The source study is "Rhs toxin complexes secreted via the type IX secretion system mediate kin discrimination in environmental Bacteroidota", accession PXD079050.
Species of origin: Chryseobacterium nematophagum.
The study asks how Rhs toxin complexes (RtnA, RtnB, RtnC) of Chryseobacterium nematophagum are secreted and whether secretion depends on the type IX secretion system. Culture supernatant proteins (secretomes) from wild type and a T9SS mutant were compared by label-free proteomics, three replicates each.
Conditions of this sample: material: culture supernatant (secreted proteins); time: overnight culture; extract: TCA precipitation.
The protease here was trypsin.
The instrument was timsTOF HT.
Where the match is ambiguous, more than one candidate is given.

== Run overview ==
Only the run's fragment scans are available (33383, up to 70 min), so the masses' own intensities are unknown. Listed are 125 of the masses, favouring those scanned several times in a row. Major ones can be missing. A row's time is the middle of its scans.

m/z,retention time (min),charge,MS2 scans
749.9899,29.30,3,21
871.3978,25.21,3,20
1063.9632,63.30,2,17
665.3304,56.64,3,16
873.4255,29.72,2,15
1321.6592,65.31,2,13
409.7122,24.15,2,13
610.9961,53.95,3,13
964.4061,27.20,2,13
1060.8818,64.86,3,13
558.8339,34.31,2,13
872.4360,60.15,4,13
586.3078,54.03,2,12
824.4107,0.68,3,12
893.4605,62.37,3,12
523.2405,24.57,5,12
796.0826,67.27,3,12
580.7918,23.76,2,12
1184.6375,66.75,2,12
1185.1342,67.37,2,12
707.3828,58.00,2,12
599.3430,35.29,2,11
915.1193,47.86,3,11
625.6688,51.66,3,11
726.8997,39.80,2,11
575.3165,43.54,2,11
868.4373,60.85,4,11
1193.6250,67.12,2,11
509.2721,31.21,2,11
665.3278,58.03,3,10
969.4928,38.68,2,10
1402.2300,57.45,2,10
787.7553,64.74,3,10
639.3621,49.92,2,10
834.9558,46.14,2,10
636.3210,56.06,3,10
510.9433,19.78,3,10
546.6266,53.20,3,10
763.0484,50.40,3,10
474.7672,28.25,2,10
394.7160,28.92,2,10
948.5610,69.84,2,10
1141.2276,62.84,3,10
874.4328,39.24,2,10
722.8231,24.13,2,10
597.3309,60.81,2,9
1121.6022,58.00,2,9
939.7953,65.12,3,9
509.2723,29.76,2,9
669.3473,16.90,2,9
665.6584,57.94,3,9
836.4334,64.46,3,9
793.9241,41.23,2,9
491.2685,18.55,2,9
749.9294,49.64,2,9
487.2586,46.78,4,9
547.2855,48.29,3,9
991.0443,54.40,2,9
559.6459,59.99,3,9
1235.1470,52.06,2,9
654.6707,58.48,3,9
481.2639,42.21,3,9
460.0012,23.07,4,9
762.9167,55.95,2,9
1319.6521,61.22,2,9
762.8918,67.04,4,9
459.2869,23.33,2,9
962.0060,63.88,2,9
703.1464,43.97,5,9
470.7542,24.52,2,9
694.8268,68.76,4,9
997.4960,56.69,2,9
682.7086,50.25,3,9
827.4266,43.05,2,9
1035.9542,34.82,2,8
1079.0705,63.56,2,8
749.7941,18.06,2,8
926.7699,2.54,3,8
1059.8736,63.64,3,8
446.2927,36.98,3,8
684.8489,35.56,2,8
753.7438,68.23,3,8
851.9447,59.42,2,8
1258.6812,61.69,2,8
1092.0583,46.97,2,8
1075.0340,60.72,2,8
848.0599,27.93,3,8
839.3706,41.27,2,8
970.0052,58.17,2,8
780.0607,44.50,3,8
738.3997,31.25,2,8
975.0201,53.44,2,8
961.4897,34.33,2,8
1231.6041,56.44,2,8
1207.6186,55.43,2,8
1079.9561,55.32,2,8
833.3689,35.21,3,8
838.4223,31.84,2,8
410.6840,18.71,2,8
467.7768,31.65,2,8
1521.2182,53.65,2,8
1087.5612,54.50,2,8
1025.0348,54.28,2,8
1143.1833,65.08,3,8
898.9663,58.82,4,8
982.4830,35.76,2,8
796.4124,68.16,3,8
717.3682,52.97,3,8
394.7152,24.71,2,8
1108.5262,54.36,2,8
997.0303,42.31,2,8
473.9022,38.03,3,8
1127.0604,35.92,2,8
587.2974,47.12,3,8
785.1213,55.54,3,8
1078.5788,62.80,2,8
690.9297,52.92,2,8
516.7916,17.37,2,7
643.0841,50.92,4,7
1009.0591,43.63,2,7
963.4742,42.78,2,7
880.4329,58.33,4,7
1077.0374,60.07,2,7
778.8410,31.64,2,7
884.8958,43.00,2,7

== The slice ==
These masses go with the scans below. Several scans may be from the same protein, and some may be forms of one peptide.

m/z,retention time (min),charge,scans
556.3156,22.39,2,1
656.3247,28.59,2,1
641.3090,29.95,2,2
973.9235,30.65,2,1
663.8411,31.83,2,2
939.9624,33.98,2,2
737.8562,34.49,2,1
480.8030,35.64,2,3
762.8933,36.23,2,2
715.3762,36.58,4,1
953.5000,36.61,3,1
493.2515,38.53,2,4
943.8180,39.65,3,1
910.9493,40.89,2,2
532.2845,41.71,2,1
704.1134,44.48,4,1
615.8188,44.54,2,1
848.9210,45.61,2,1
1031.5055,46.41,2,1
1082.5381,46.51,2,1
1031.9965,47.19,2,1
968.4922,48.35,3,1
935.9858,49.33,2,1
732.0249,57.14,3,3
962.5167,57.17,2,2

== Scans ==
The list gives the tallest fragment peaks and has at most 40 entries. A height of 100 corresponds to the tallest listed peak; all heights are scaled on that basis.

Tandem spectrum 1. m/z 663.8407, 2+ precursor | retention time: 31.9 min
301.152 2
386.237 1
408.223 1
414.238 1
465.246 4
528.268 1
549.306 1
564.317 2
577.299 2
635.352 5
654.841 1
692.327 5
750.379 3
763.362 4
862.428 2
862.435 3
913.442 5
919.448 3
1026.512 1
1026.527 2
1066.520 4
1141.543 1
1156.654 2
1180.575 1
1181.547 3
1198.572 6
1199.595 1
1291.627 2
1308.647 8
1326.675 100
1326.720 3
Putative peptide: KGDIYDAVGFNK [0.99]
Protein: Outer membrane protein assembly factor BamA (bamA, A0A3M7LES7)
Peak assignments: 301.152 b_3, 408.223 y_3, 414.238 b_4, 465.246 y_4, 549.306 a_5, 564.317 y_5, 577.299 b_5, 635.352 y_6, 654.841 p-H2O++, 692.327 b_6, 750.379 y_7, 763.362 b_7, 862.428 b_8, 913.442 y_8, 919.448 b_9, 1026.527 y_9, 1066.520 b_10, 1141.543 y_10, 1180.575 b_11, 1181.547 y_11-NH3, 1198.572 y_11, 1326.675 p

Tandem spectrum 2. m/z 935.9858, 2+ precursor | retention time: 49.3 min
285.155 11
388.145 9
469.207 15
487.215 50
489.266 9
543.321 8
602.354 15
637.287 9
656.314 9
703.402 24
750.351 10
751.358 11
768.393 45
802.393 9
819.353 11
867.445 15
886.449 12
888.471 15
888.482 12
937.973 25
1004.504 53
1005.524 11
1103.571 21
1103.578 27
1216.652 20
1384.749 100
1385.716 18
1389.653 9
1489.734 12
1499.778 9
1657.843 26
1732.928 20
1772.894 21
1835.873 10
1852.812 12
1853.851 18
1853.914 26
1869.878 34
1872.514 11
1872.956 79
Putative peptide: VNASDPALVDWTINVEK [0.99]
Protein: Outer membrane protein assembly factor BamA (bamA, A0A3M7LES7)
Peak assignments: 285.155 b_3, 388.145 int(NASD), 469.207 b_5-H2O, 487.215 b_5, 489.266 y_4, 602.354 y_5, 637.287 b_7-H2O, 703.402 y_6, 751.358 b_8-NH3, 768.393 b_8, 867.445 b_9, 886.449 y_16++, 1004.504 y_8, 1103.571 y_9, 1216.652 y_10, 1384.749 y_12, 1499.778 y_13, 1657.843 y_15

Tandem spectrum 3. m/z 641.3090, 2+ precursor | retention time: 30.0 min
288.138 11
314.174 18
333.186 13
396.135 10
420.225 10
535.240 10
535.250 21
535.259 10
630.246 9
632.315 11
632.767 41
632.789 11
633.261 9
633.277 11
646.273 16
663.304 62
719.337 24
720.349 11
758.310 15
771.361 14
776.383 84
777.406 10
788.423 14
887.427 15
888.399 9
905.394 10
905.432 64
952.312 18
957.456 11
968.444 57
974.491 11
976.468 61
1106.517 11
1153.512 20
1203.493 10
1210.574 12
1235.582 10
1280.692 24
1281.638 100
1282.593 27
Putative peptide: ASFAELQDSTGR [0.99]
Protein: Lysine--tRNA ligase (lysS, A0A3M7L707)
Peak assignments: 288.138 b_3-H2O, 333.186 y_3, 420.225 y_4, 535.250 y_5, 632.789 p-NH3++, 646.273 y_6-NH3, 663.304 y_6, 776.383 y_7, 887.427 y_8-H2O, 888.399 y_8-NH3, 905.432 y_8, 976.468 y_9, 1106.517 y_10-NH3, 1210.574 y_11

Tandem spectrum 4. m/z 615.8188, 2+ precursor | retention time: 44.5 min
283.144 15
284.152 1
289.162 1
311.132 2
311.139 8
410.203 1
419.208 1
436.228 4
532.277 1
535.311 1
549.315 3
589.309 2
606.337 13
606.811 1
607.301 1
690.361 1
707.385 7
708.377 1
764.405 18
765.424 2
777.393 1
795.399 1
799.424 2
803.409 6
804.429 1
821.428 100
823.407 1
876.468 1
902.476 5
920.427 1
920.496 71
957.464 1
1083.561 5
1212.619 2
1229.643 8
Putative peptide: FYVGGTGLFGGR [0.99]
Protein: Outer membrane protein assembly factor BamA (bamA, A0A3M7LES7)
Peak assignments: 283.144 a_2, 289.162 y_3, 311.139 b_2, 419.208 y_4-NH3, 436.228 y_4, 549.315 y_5, 589.309 y_6-NH3, 606.337 y_6, 606.811 p-H2O++, 607.301 p-NH3++, 690.361 y_7-NH3, 707.385 y_7, 764.405 y_8, 777.393 b_8-H2O, 795.399 b_8, 821.428 y_9, 920.496 y_10, 1083.561 y_11

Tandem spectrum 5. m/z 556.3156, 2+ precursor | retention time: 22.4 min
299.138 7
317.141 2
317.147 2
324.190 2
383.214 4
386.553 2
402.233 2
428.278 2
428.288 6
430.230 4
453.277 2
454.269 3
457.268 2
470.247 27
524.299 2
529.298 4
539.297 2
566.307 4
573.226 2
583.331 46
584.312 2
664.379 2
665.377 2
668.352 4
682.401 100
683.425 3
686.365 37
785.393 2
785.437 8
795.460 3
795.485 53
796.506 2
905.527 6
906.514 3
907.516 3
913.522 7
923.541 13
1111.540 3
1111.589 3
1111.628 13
Putative peptide: TSQIVISAHR [0.99]
Protein: Uncharacterized protein (D1632_18085, A0A3M7L864)
Peak assignments: 299.138 b_3-H2O, 317.147 b_3, 383.214 y_3, 402.233 a_4, 430.230 b_4, 470.247 y_4, 529.298 b_5, 566.307 y_5-NH3, 583.331 y_5, 665.377 y_6-NH3, 682.401 y_6, 795.485 y_7, 905.527 y_8-H2O, 906.514 y_8-NH3, 923.541 y_8, 1111.628 p

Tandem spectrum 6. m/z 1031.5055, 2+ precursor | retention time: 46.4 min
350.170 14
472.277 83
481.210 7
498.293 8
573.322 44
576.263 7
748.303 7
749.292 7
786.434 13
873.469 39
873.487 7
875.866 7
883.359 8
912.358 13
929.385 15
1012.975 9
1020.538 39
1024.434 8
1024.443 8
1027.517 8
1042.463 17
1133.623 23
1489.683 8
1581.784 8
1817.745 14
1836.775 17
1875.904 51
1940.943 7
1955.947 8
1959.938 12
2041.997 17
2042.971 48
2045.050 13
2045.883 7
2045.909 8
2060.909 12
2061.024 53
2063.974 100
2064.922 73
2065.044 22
Putative peptide: SVYMNNGYLFSNVTPVEK [0.99]
Protein: Outer membrane protein assembly factor BamA (bamA, A0A3M7LES7)
Peak assignments: 350.170 b_3, 472.277 y_4, 481.210 b_4, 573.322 y_5, 748.303 b_7-H2O, 749.292 b_7-NH3, 786.434 y_7, 873.469 y_8, 912.358 b_8-NH3, 929.385 b_8, 1020.538 y_9, 1024.443 b_9-H2O, 1042.463 b_9, 1133.623 y_10, 1489.683 b_13, 1581.784 y_14, 1875.904 y_16

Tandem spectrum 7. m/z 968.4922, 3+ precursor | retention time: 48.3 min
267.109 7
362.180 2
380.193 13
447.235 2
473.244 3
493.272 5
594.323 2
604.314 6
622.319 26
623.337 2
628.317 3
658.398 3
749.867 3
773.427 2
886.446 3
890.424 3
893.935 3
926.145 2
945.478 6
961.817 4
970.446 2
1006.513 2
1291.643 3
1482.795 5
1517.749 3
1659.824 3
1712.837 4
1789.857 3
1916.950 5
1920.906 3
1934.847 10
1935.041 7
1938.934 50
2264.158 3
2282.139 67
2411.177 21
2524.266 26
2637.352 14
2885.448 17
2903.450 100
Putative peptide: EHILEPGDIQSAIDAAQAVGDDNIQKR [0.90]
Protein: Metalloprotease (D1632_02705, A0A3M7LH80)
Peak assignments: 267.109 b_2, 362.180 b_3-H2O, 380.193 b_3, 473.244 y_8++, 493.272 b_4, 594.323 a_5, 604.314 b_5-H2O, 622.319 b_5, 658.398 y_5, 773.427 y_6, 886.446 y_17++, 945.478 y_8, 2282.139 y_22, 2411.177 y_23, 2524.266 y_24, 2637.352 y_25, 2903.450 p

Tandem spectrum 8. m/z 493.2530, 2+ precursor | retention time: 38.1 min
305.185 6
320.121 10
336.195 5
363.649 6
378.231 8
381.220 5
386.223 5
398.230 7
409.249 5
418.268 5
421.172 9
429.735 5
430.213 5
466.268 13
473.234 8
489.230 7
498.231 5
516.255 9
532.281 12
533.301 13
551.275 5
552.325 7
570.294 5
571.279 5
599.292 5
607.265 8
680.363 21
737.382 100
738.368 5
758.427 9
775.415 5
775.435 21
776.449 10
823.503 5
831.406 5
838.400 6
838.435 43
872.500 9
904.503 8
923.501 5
Putative peptide: FTGFDITGK [0.99]
Protein: Lysine--tRNA ligase (lysS, A0A3M7L707)
Peak assignments: 305.185 y_3, 418.268 y_4, 421.172 int(TGFD), 533.301 y_5, 680.363 y_6, 737.382 y_7, 838.435 y_8

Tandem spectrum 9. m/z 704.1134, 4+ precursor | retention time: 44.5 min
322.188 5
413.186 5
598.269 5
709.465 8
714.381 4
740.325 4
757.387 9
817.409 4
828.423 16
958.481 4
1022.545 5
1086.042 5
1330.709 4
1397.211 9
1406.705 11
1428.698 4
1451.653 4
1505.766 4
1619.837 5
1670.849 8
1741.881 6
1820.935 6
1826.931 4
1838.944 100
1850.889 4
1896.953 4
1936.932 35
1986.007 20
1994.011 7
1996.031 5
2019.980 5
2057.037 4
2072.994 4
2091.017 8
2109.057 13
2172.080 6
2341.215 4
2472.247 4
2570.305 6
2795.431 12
Putative peptide: LVEMGINAFPADEYKITDTTESIKK [0.90]
Protein: Lysine--tRNA ligase (lysS, A0A3M7L707)
Peak assignments: 757.387 b_7, 828.423 b_8, 958.481 b_9-NH3, 1022.545 y_9, 1086.042 y_19++, 1670.849 y_14, 1741.881 y_15, 1820.935 y_16-H2O, 1838.944 y_16, 1986.007 y_17, 2057.037 y_18, 2091.017 b_19-H2O, 2109.057 b_19, 2341.215 y_21, 2472.247 y_22

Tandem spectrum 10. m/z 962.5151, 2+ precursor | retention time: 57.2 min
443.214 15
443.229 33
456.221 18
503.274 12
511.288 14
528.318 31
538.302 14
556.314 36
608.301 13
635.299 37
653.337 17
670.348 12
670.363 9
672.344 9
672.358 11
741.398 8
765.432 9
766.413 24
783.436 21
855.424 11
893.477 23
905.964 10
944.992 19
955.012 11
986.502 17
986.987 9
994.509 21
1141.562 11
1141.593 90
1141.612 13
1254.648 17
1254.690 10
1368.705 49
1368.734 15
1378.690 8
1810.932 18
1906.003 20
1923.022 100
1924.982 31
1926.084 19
Putative peptide: ITNNINIFTNYIQDIK [0.99]
Protein: Uncharacterized protein (D1632_18085, A0A3M7L864)
Peak assignments: 443.229 b_4, 456.221 int(NNIN), 503.274 y_4, 538.302 b_5-H2O, 556.314 b_5, 653.337 b_6-NH3, 670.348 b_6, 741.398 y_12++, 765.432 b_7-H2O, 766.413 b_7-NH3, 783.436 b_7, 893.477 y_7, 905.964 y_15++, 994.509 y_8, 1141.593 y_9, 1254.690 y_10, 1368.705 y_11, 1810.932 y_15

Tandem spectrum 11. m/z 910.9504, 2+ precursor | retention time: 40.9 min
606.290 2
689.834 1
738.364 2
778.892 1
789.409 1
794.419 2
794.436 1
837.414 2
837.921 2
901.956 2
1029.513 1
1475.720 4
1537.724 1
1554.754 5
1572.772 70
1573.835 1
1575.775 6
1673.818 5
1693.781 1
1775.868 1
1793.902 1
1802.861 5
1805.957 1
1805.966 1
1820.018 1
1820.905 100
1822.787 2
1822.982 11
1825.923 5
Putative peptide: FTPPYSLFNNKDYSK [0.90]
Protein: Outer membrane protein assembly factor BamA (bamA, A0A3M7LES7)
Peak assignments: 606.290 b_5, 689.834 y_11++, 738.364 y_12++, 837.414 y_14++, 837.921 y_14++ isotope, 1475.720 y_12, 1554.754 y_13-H2O, 1572.772 y_13, 1673.818 y_14

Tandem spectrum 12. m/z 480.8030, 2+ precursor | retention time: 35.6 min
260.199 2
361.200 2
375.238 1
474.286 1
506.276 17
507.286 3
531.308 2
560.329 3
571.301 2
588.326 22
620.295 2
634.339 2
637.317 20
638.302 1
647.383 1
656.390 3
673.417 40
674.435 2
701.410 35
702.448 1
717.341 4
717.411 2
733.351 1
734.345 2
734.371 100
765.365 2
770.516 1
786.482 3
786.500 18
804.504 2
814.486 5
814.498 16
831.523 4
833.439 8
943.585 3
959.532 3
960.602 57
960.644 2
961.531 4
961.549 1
Putative peptide: RFGIGGILK [0.99]
Protein: Outer membrane protein assembly factor BamA (bamA, A0A3M7LES7)
Peak assignments: 260.199 y_2, 361.200 b_3, 474.286 b_4, 531.308 b_5, 571.301 b_6-NH3, 588.326 b_6, 673.417 a_7, 701.410 b_7, 786.500 a_8, 804.504 y_8, 814.498 b_8, 960.602 p

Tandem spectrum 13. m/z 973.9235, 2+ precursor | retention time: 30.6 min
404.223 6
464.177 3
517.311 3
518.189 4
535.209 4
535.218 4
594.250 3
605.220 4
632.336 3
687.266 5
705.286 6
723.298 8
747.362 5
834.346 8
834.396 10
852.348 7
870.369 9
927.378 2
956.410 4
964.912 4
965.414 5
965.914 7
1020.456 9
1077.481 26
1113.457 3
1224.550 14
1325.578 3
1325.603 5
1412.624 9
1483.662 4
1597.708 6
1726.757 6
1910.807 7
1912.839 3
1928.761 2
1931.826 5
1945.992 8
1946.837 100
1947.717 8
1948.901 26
Putative peptide: GYENASTFGGESDDITQR [0.99]
Protein: Outer membrane protein assembly factor BamA (bamA, A0A3M7LES7)
Peak assignments: 404.223 y_3, 464.177 b_4, 517.311 y_4, 518.189 b_5-NH3, 535.218 b_5, 605.220 b_6-NH3, 632.336 y_5, 705.286 b_7-H2O, 723.298 b_7, 747.362 y_6, 834.396 y_7, 852.348 b_8-H2O, 870.369 b_8, 927.378 b_9, 964.912 p-H2O++, 965.414 p-NH3++, 965.914 p-NH3++ isotope, 1020.456 y_9, 1077.481 y_10, 1113.457 b_11, 1224.550 y_11, 1325.603 y_12, 1412.624 y_13, 1483.662 y_14, 1597.708 y_15, 1726.757 y_16, 1946.837 p

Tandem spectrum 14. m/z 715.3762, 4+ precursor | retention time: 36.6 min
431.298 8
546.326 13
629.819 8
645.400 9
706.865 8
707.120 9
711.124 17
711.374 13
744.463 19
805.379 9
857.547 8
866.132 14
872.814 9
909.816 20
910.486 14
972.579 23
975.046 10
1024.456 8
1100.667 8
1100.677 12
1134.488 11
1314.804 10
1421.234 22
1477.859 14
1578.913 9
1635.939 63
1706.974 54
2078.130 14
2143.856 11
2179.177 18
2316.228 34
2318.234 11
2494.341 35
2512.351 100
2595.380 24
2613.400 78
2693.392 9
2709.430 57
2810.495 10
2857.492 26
Putative peptide: MNTPVHTENQAGTYTLKDIVVDGVKK [0.99]
Protein: Outer membrane protein assembly factor BamA (bamA, A0A3M7LES7)
Peak assignments: 431.298 y_4, 546.326 y_5, 645.400 y_6, 711.124 p-NH3++++, 711.374 p-NH3++++ isotope, 744.463 y_7, 857.547 y_8, 909.816 y_25+++, 972.579 y_9, 975.046 y_18++, 1024.456 b_9, 1100.667 y_10, 1134.488 b_10-H2O, 1314.804 y_12, 1477.859 y_13, 1578.913 y_14, 1635.939 y_15, 1706.974 y_16, 2078.130 y_19, 2179.177 y_20, 2316.228 y_21, 2494.341 y_23-H2O, 2512.351 y_23, 2595.380 y_24-H2O, 2613.400 y_24, 2709.430 y_25-H2O

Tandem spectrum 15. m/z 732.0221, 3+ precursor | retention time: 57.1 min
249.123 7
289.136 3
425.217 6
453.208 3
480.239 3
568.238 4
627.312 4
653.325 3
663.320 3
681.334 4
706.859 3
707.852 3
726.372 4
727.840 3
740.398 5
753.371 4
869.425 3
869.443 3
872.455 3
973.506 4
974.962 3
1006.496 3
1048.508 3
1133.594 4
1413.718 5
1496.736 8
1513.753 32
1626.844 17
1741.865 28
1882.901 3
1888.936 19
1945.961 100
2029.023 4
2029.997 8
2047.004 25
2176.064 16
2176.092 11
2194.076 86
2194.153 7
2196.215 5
Against scan 8, the neutral mass is about 1208.55 Da heavier. Shifted by that mass: that scan's y_3 to 1513.753 (y_13 here), y_4 to 1626.844 (y_14 here), y_5 to 1741.865 (y_15 here), y_6 to 1888.936 (y_16 here), y_7 to 1945.961 (y_17 here).
Putative peptide: FTGFDITGKTEQELFDFAK [0.90]
Protein: Lysine--tRNA ligase (lysS, A0A3M7L707)
Peak assignments: 249.123 b_2, 425.217 a_4, 453.208 b_4, 480.239 y_4, 568.238 b_5, 627.312 y_5, 653.325 a_6, 663.320 b_12++, 681.334 b_6, 706.859 y_12++, 727.840 b_13++, 740.398 y_6, 869.443 y_7, 1496.736 y_13-NH3, 1513.753 y_13, 1626.844 y_14, 1741.865 y_15, 1888.936 y_16, 1945.961 y_17, 2029.023 y_18-H2O, 2029.997 y_18-NH3, 2047.004 y_18, 2194.076 p

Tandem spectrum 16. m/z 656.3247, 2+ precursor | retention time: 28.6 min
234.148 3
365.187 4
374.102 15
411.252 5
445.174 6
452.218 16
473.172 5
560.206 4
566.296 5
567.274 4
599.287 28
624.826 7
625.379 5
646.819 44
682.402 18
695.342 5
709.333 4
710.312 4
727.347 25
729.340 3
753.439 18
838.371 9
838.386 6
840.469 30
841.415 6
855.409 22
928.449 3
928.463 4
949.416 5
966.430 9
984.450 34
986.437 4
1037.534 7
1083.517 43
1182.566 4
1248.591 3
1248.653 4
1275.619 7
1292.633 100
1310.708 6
Putative peptide: QVVEQQFSMSK with an M+1 precursor [0.90]
Protein: DUF2911 domain-containing protein (D1632_09530, A0A3M7LCW6)
Peak assignments: 234.148 y_2, 365.187 y_3, 452.218 y_4, 566.296 b_5-H2O, 567.274 b_5-NH3, 599.287 y_5, 646.819 p-H2O++, 695.342 b_6-NH3, 709.333 y_6-H2O, 727.347 y_6, 838.371 y_7-NH3, 855.409 y_7, 928.449 b_8-H2O, 966.430 y_8-H2O, 984.450 y_8, 1083.517 y_9

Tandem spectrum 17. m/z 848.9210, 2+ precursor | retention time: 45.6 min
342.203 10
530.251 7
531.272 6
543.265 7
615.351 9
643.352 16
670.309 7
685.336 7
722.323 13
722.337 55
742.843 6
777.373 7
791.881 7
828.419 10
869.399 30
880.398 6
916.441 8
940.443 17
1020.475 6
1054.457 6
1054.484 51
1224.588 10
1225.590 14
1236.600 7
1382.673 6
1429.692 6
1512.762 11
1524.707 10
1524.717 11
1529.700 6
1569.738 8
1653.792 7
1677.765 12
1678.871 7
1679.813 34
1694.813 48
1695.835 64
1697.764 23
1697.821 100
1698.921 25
Against scan 9, this peptide measures about 1116.60 Da lighter. Shared peaks include scan 9's b_8. Moved by the same mass: scan 9's y_16 to 722.337 (y_6 here), y_17 to 869.399 (y_7 here), y_18 to 940.443 (y_8 here).
Putative peptide: LVEMGINAFPADEYK [0.99]
Protein: Lysine--tRNA ligase (lysS, A0A3M7L707)
Peak assignments: 342.203 b_3, 615.351 a_6, 643.352 b_6, 722.337 y_6, 742.843 y_13++, 828.419 b_8, 869.399 y_7, 940.443 y_8, 1054.484 y_9, 1224.588 y_11, 1225.590 y_11 isotope

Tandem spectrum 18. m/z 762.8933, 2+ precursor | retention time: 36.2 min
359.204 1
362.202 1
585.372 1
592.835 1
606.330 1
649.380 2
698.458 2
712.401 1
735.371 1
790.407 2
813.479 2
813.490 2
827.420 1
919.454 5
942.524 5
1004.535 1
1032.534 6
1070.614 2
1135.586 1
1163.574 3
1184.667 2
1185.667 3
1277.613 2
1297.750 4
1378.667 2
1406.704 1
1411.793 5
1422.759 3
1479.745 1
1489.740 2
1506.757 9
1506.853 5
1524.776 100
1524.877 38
Putative peptide: unassigned
Some peaks fit a peptide that may have been co-isolated: ININKEDIIISPR, 2+, precursor 762.94. Ions: 359.204 y_3, 585.372 y_5, 698.458 y_6, 712.401 b_6, 813.479 y_7, 827.420 b_7, 942.524 y_8, 1070.614 y_9, 1184.667 y_10, 1297.750 y_11, 1411.793 y_12

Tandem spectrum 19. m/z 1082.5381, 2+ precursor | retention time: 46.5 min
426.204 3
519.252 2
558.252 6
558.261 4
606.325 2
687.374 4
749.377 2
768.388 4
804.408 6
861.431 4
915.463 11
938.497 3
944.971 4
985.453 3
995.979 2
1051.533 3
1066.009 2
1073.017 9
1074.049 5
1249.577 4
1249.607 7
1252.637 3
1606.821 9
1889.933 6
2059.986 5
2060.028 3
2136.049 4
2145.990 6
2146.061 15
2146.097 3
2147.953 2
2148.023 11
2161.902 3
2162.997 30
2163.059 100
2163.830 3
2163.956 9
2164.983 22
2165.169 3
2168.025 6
Putative peptide: NSAGIDPIFPTM[Oxidation]GSNIELSGK [0.60]
Protein: Outer membrane protein assembly factor BamA (bamA, A0A3M7LES7), if the peptide is right
Peak assignments: 426.204 b_5-NH3, 558.252 b_6, 768.388 b_8, 861.431 y_16++, 915.463 b_9, 1249.607 y_12, 1606.821 y_15

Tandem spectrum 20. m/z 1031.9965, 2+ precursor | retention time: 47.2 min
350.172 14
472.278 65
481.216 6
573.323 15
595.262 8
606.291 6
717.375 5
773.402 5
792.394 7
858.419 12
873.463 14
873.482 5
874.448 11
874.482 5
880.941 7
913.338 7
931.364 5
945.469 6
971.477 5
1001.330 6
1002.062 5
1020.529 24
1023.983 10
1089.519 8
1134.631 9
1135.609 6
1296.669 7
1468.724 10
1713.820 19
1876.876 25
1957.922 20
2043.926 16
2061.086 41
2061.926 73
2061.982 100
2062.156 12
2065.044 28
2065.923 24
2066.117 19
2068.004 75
Compared with scan 6, the neutral mass is about 0.98 Da heavier. Recurring here: that scan's b_3, b_4, y_4, y_5, y_8 and y_9. Shifted by that mass: that scan's y_16 to 1876.876.
Putative peptide: SVYMNN[Deamidated]GYLFSNVTPVEK [0.95]
Protein: Outer membrane protein assembly factor BamA (bamA, A0A3M7LES7)
Peak assignments: 350.172 b_3, 472.278 y_4, 481.216 b_4, 573.323 y_5, 595.262 b_5, 873.463 y_8, 913.338 b_8-NH3, 1020.529 y_9, 1296.669 y_11, 1468.724 y_13, 1713.820 y_15, 1876.876 y_16, 1957.922 y_17-H2O

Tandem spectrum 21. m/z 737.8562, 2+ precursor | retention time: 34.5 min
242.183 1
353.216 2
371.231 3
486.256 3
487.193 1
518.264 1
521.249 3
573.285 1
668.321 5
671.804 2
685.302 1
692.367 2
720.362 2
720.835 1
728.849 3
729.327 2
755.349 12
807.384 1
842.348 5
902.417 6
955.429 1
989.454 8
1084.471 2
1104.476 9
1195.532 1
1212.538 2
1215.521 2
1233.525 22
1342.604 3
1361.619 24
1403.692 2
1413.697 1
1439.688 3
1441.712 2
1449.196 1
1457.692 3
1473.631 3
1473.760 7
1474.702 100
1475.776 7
Putative peptide: LKEDSFSFTNMR [0.99]
Protein: Uncharacterized protein (D1632_18085, A0A3M7L864)
Peak assignments: 242.183 b_2, 353.216 b_3-H2O, 371.231 b_3, 486.256 b_4, 521.249 y_4, 573.285 b_5, 668.321 y_5, 720.362 b_6, 728.849 p-H2O++, 729.327 p-NH3++, 755.349 y_6, 807.384 b_7, 902.417 y_7, 989.454 y_8, 1104.476 y_9, 1215.521 y_10-H2O, 1233.525 y_10, 1361.619 y_11, 1474.702 p

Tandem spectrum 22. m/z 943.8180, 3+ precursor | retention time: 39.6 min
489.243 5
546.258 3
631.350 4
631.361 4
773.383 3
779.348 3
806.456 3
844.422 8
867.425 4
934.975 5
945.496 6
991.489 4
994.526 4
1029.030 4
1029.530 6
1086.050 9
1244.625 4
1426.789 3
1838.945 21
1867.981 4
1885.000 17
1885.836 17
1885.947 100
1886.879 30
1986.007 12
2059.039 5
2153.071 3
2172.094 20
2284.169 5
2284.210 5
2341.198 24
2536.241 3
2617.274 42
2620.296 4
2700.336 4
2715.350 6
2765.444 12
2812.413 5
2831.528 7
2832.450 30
Relative to scan 9, this peptide measures about 16.01 Da heavier. Shared peaks include that scan's y_16, y_17, y_19++ and y_21. Moved by the same mass: scan 9's b_7 to 773.383, b_8 to 844.422.
Putative peptide: LVEM[Oxidation]GINAFPADEYKITDTTESIKK [0.90]
Protein: Lysine--tRNA ligase (lysS, A0A3M7L707)
Peak assignments: 489.243 b_4, 546.258 b_5, 773.383 b_7, 806.456 y_7, 844.422 b_8, 991.489 b_9, 1029.030 y_18++, 1029.530 y_18++ isotope, 1086.050 y_19++, 1244.625 y_22++, 1426.789 y_12, 1838.945 y_16, 1986.007 y_17, 2153.071 y_19-H2O, 2284.169 y_20, 2341.198 y_21, 2617.274 y_23

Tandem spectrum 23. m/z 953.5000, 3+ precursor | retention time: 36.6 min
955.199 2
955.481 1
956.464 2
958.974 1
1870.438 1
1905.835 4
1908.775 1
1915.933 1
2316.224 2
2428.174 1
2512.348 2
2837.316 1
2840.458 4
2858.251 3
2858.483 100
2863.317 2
Putative peptide: MNTPVHTENQAGTYTLKDIVVDGVKK [0.60]
Protein: Outer membrane protein assembly factor BamA (bamA, A0A3M7LES7), if the peptide is right
Peak assignments: 2316.224 y_21, 2428.174 b_22, 2512.348 y_23, 2858.483 p

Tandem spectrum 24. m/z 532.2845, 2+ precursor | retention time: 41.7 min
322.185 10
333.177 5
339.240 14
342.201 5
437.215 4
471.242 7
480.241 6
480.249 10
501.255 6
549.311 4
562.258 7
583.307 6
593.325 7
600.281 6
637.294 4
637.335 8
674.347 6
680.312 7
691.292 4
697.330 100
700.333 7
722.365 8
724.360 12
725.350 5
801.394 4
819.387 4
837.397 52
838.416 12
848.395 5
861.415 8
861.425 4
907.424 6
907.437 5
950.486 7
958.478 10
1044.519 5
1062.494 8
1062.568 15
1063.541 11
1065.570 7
Putative peptide: LIDEIFGEK [0.90]
Protein: Lysine--tRNA ligase (lysS, A0A3M7L707)
Peak assignments: 333.177 y_3, 342.201 b_3, 471.242 b_4, 480.249 y_4, 593.325 y_5, 722.365 y_6, 819.387 y_7-H2O, 837.397 y_7, 950.486 y_8

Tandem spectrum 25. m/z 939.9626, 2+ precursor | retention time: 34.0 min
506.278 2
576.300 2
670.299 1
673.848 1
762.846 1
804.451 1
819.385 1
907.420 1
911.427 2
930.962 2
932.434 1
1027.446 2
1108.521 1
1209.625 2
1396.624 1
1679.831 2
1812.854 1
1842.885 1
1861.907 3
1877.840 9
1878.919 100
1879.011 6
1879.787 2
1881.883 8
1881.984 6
Putative peptide: AQFGEHEIDFKAPYAR [0.90]
Protein: Lysine--tRNA ligase (lysS, A0A3M7L707)
Peak assignments: 506.278 y_4, 670.299 b_6, 673.848 y_11++, 930.962 p-H2O++, 1027.446 b_9, 1209.625 y_10, 1679.831 y_14, 1878.919 p

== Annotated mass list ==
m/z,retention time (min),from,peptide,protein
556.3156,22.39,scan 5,TSQIVISAHR,Uncharacterized protein (A0A3M7L864)
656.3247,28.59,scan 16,QVVEQQFSMSK with an M+1 precursor,DUF2911 domain-containing protein (A0A3M7LCW6)
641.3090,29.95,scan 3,ASFAELQDSTGR,lysS
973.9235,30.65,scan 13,GYENASTFGGESDDITQR,bamA
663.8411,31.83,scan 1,KGDIYDAVGFNK,bamA
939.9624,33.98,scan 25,AQFGEHEIDFKAPYAR,lysS
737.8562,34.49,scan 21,LKEDSFSFTNMR,Uncharacterized protein (A0A3M7L864)
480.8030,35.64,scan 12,RFGIGGILK,bamA
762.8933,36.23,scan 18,unlabelled,-
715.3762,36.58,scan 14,MNTPVHTENQAGTYTLKDIVVDGVKK,bamA
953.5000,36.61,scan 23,MNTPVHTENQAGTYTLKDIVVDGVKK (uncertain),"bamA, if the peptide is right"
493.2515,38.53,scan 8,FTGFDITGK,lysS
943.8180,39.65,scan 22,LVEM[Oxidation]GINAFPADEYKITDTTESIKK,lysS
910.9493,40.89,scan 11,FTPPYSLFNNKDYSK,bamA
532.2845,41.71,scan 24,LIDEIFGEK,lysS
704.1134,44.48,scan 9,LVEMGINAFPADEYKITDTTESIKK,lysS
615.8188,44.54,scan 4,FYVGGTGLFGGR,bamA
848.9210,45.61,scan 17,LVEMGINAFPADEYK,lysS
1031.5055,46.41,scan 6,SVYMNNGYLFSNVTPVEK,bamA
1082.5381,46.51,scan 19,NSAGIDPIFPTM[Oxidation]GSNIELSGK (uncertain),"bamA, if the peptide is right"
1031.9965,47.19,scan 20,SVYMNN[Deamidated]GYLFSNVTPVEK,bamA
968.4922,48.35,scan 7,EHILEPGDIQSAIDAAQAVGDDNIQKR,Metalloprotease (A0A3M7LH80)
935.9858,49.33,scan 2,VNASDPALVDWTINVEK,bamA
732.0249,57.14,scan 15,FTGFDITGKTEQELFDFAK,lysS
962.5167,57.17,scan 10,ITNNINIFTNYIQDIK,Uncharacterized protein (A0A3M7L864)

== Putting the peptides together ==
- Scans 1, 2, 4, 6, 11, 12, 13, 14 and 20: 8 peptides of Outer membrane protein assembly factor BamA (bamA, A0A3M7LES7). These scans cover residues 29-54, 181-197, 231-239, 321-332, 348-365, 642-656, 711-722 and 733-750 of its 846 residues. Scans 19 and 23 may belong here too.
- Scans 3, 8, 9, 15, 17, 22, 24 and 25: 7 peptides of Lysine--tRNA ligase (lysS, A0A3M7L707). These scans cover residues 17-41, 64-75, 305-320, 330-348 and 363-371 of its 566 residues.
- Scans 5, 10 and 21: 3 peptides of Uncharacterized protein (D1632_18085, A0A3M7L864). These scans cover residues 114-123, 383-394 and 475-490 of its 910 residues.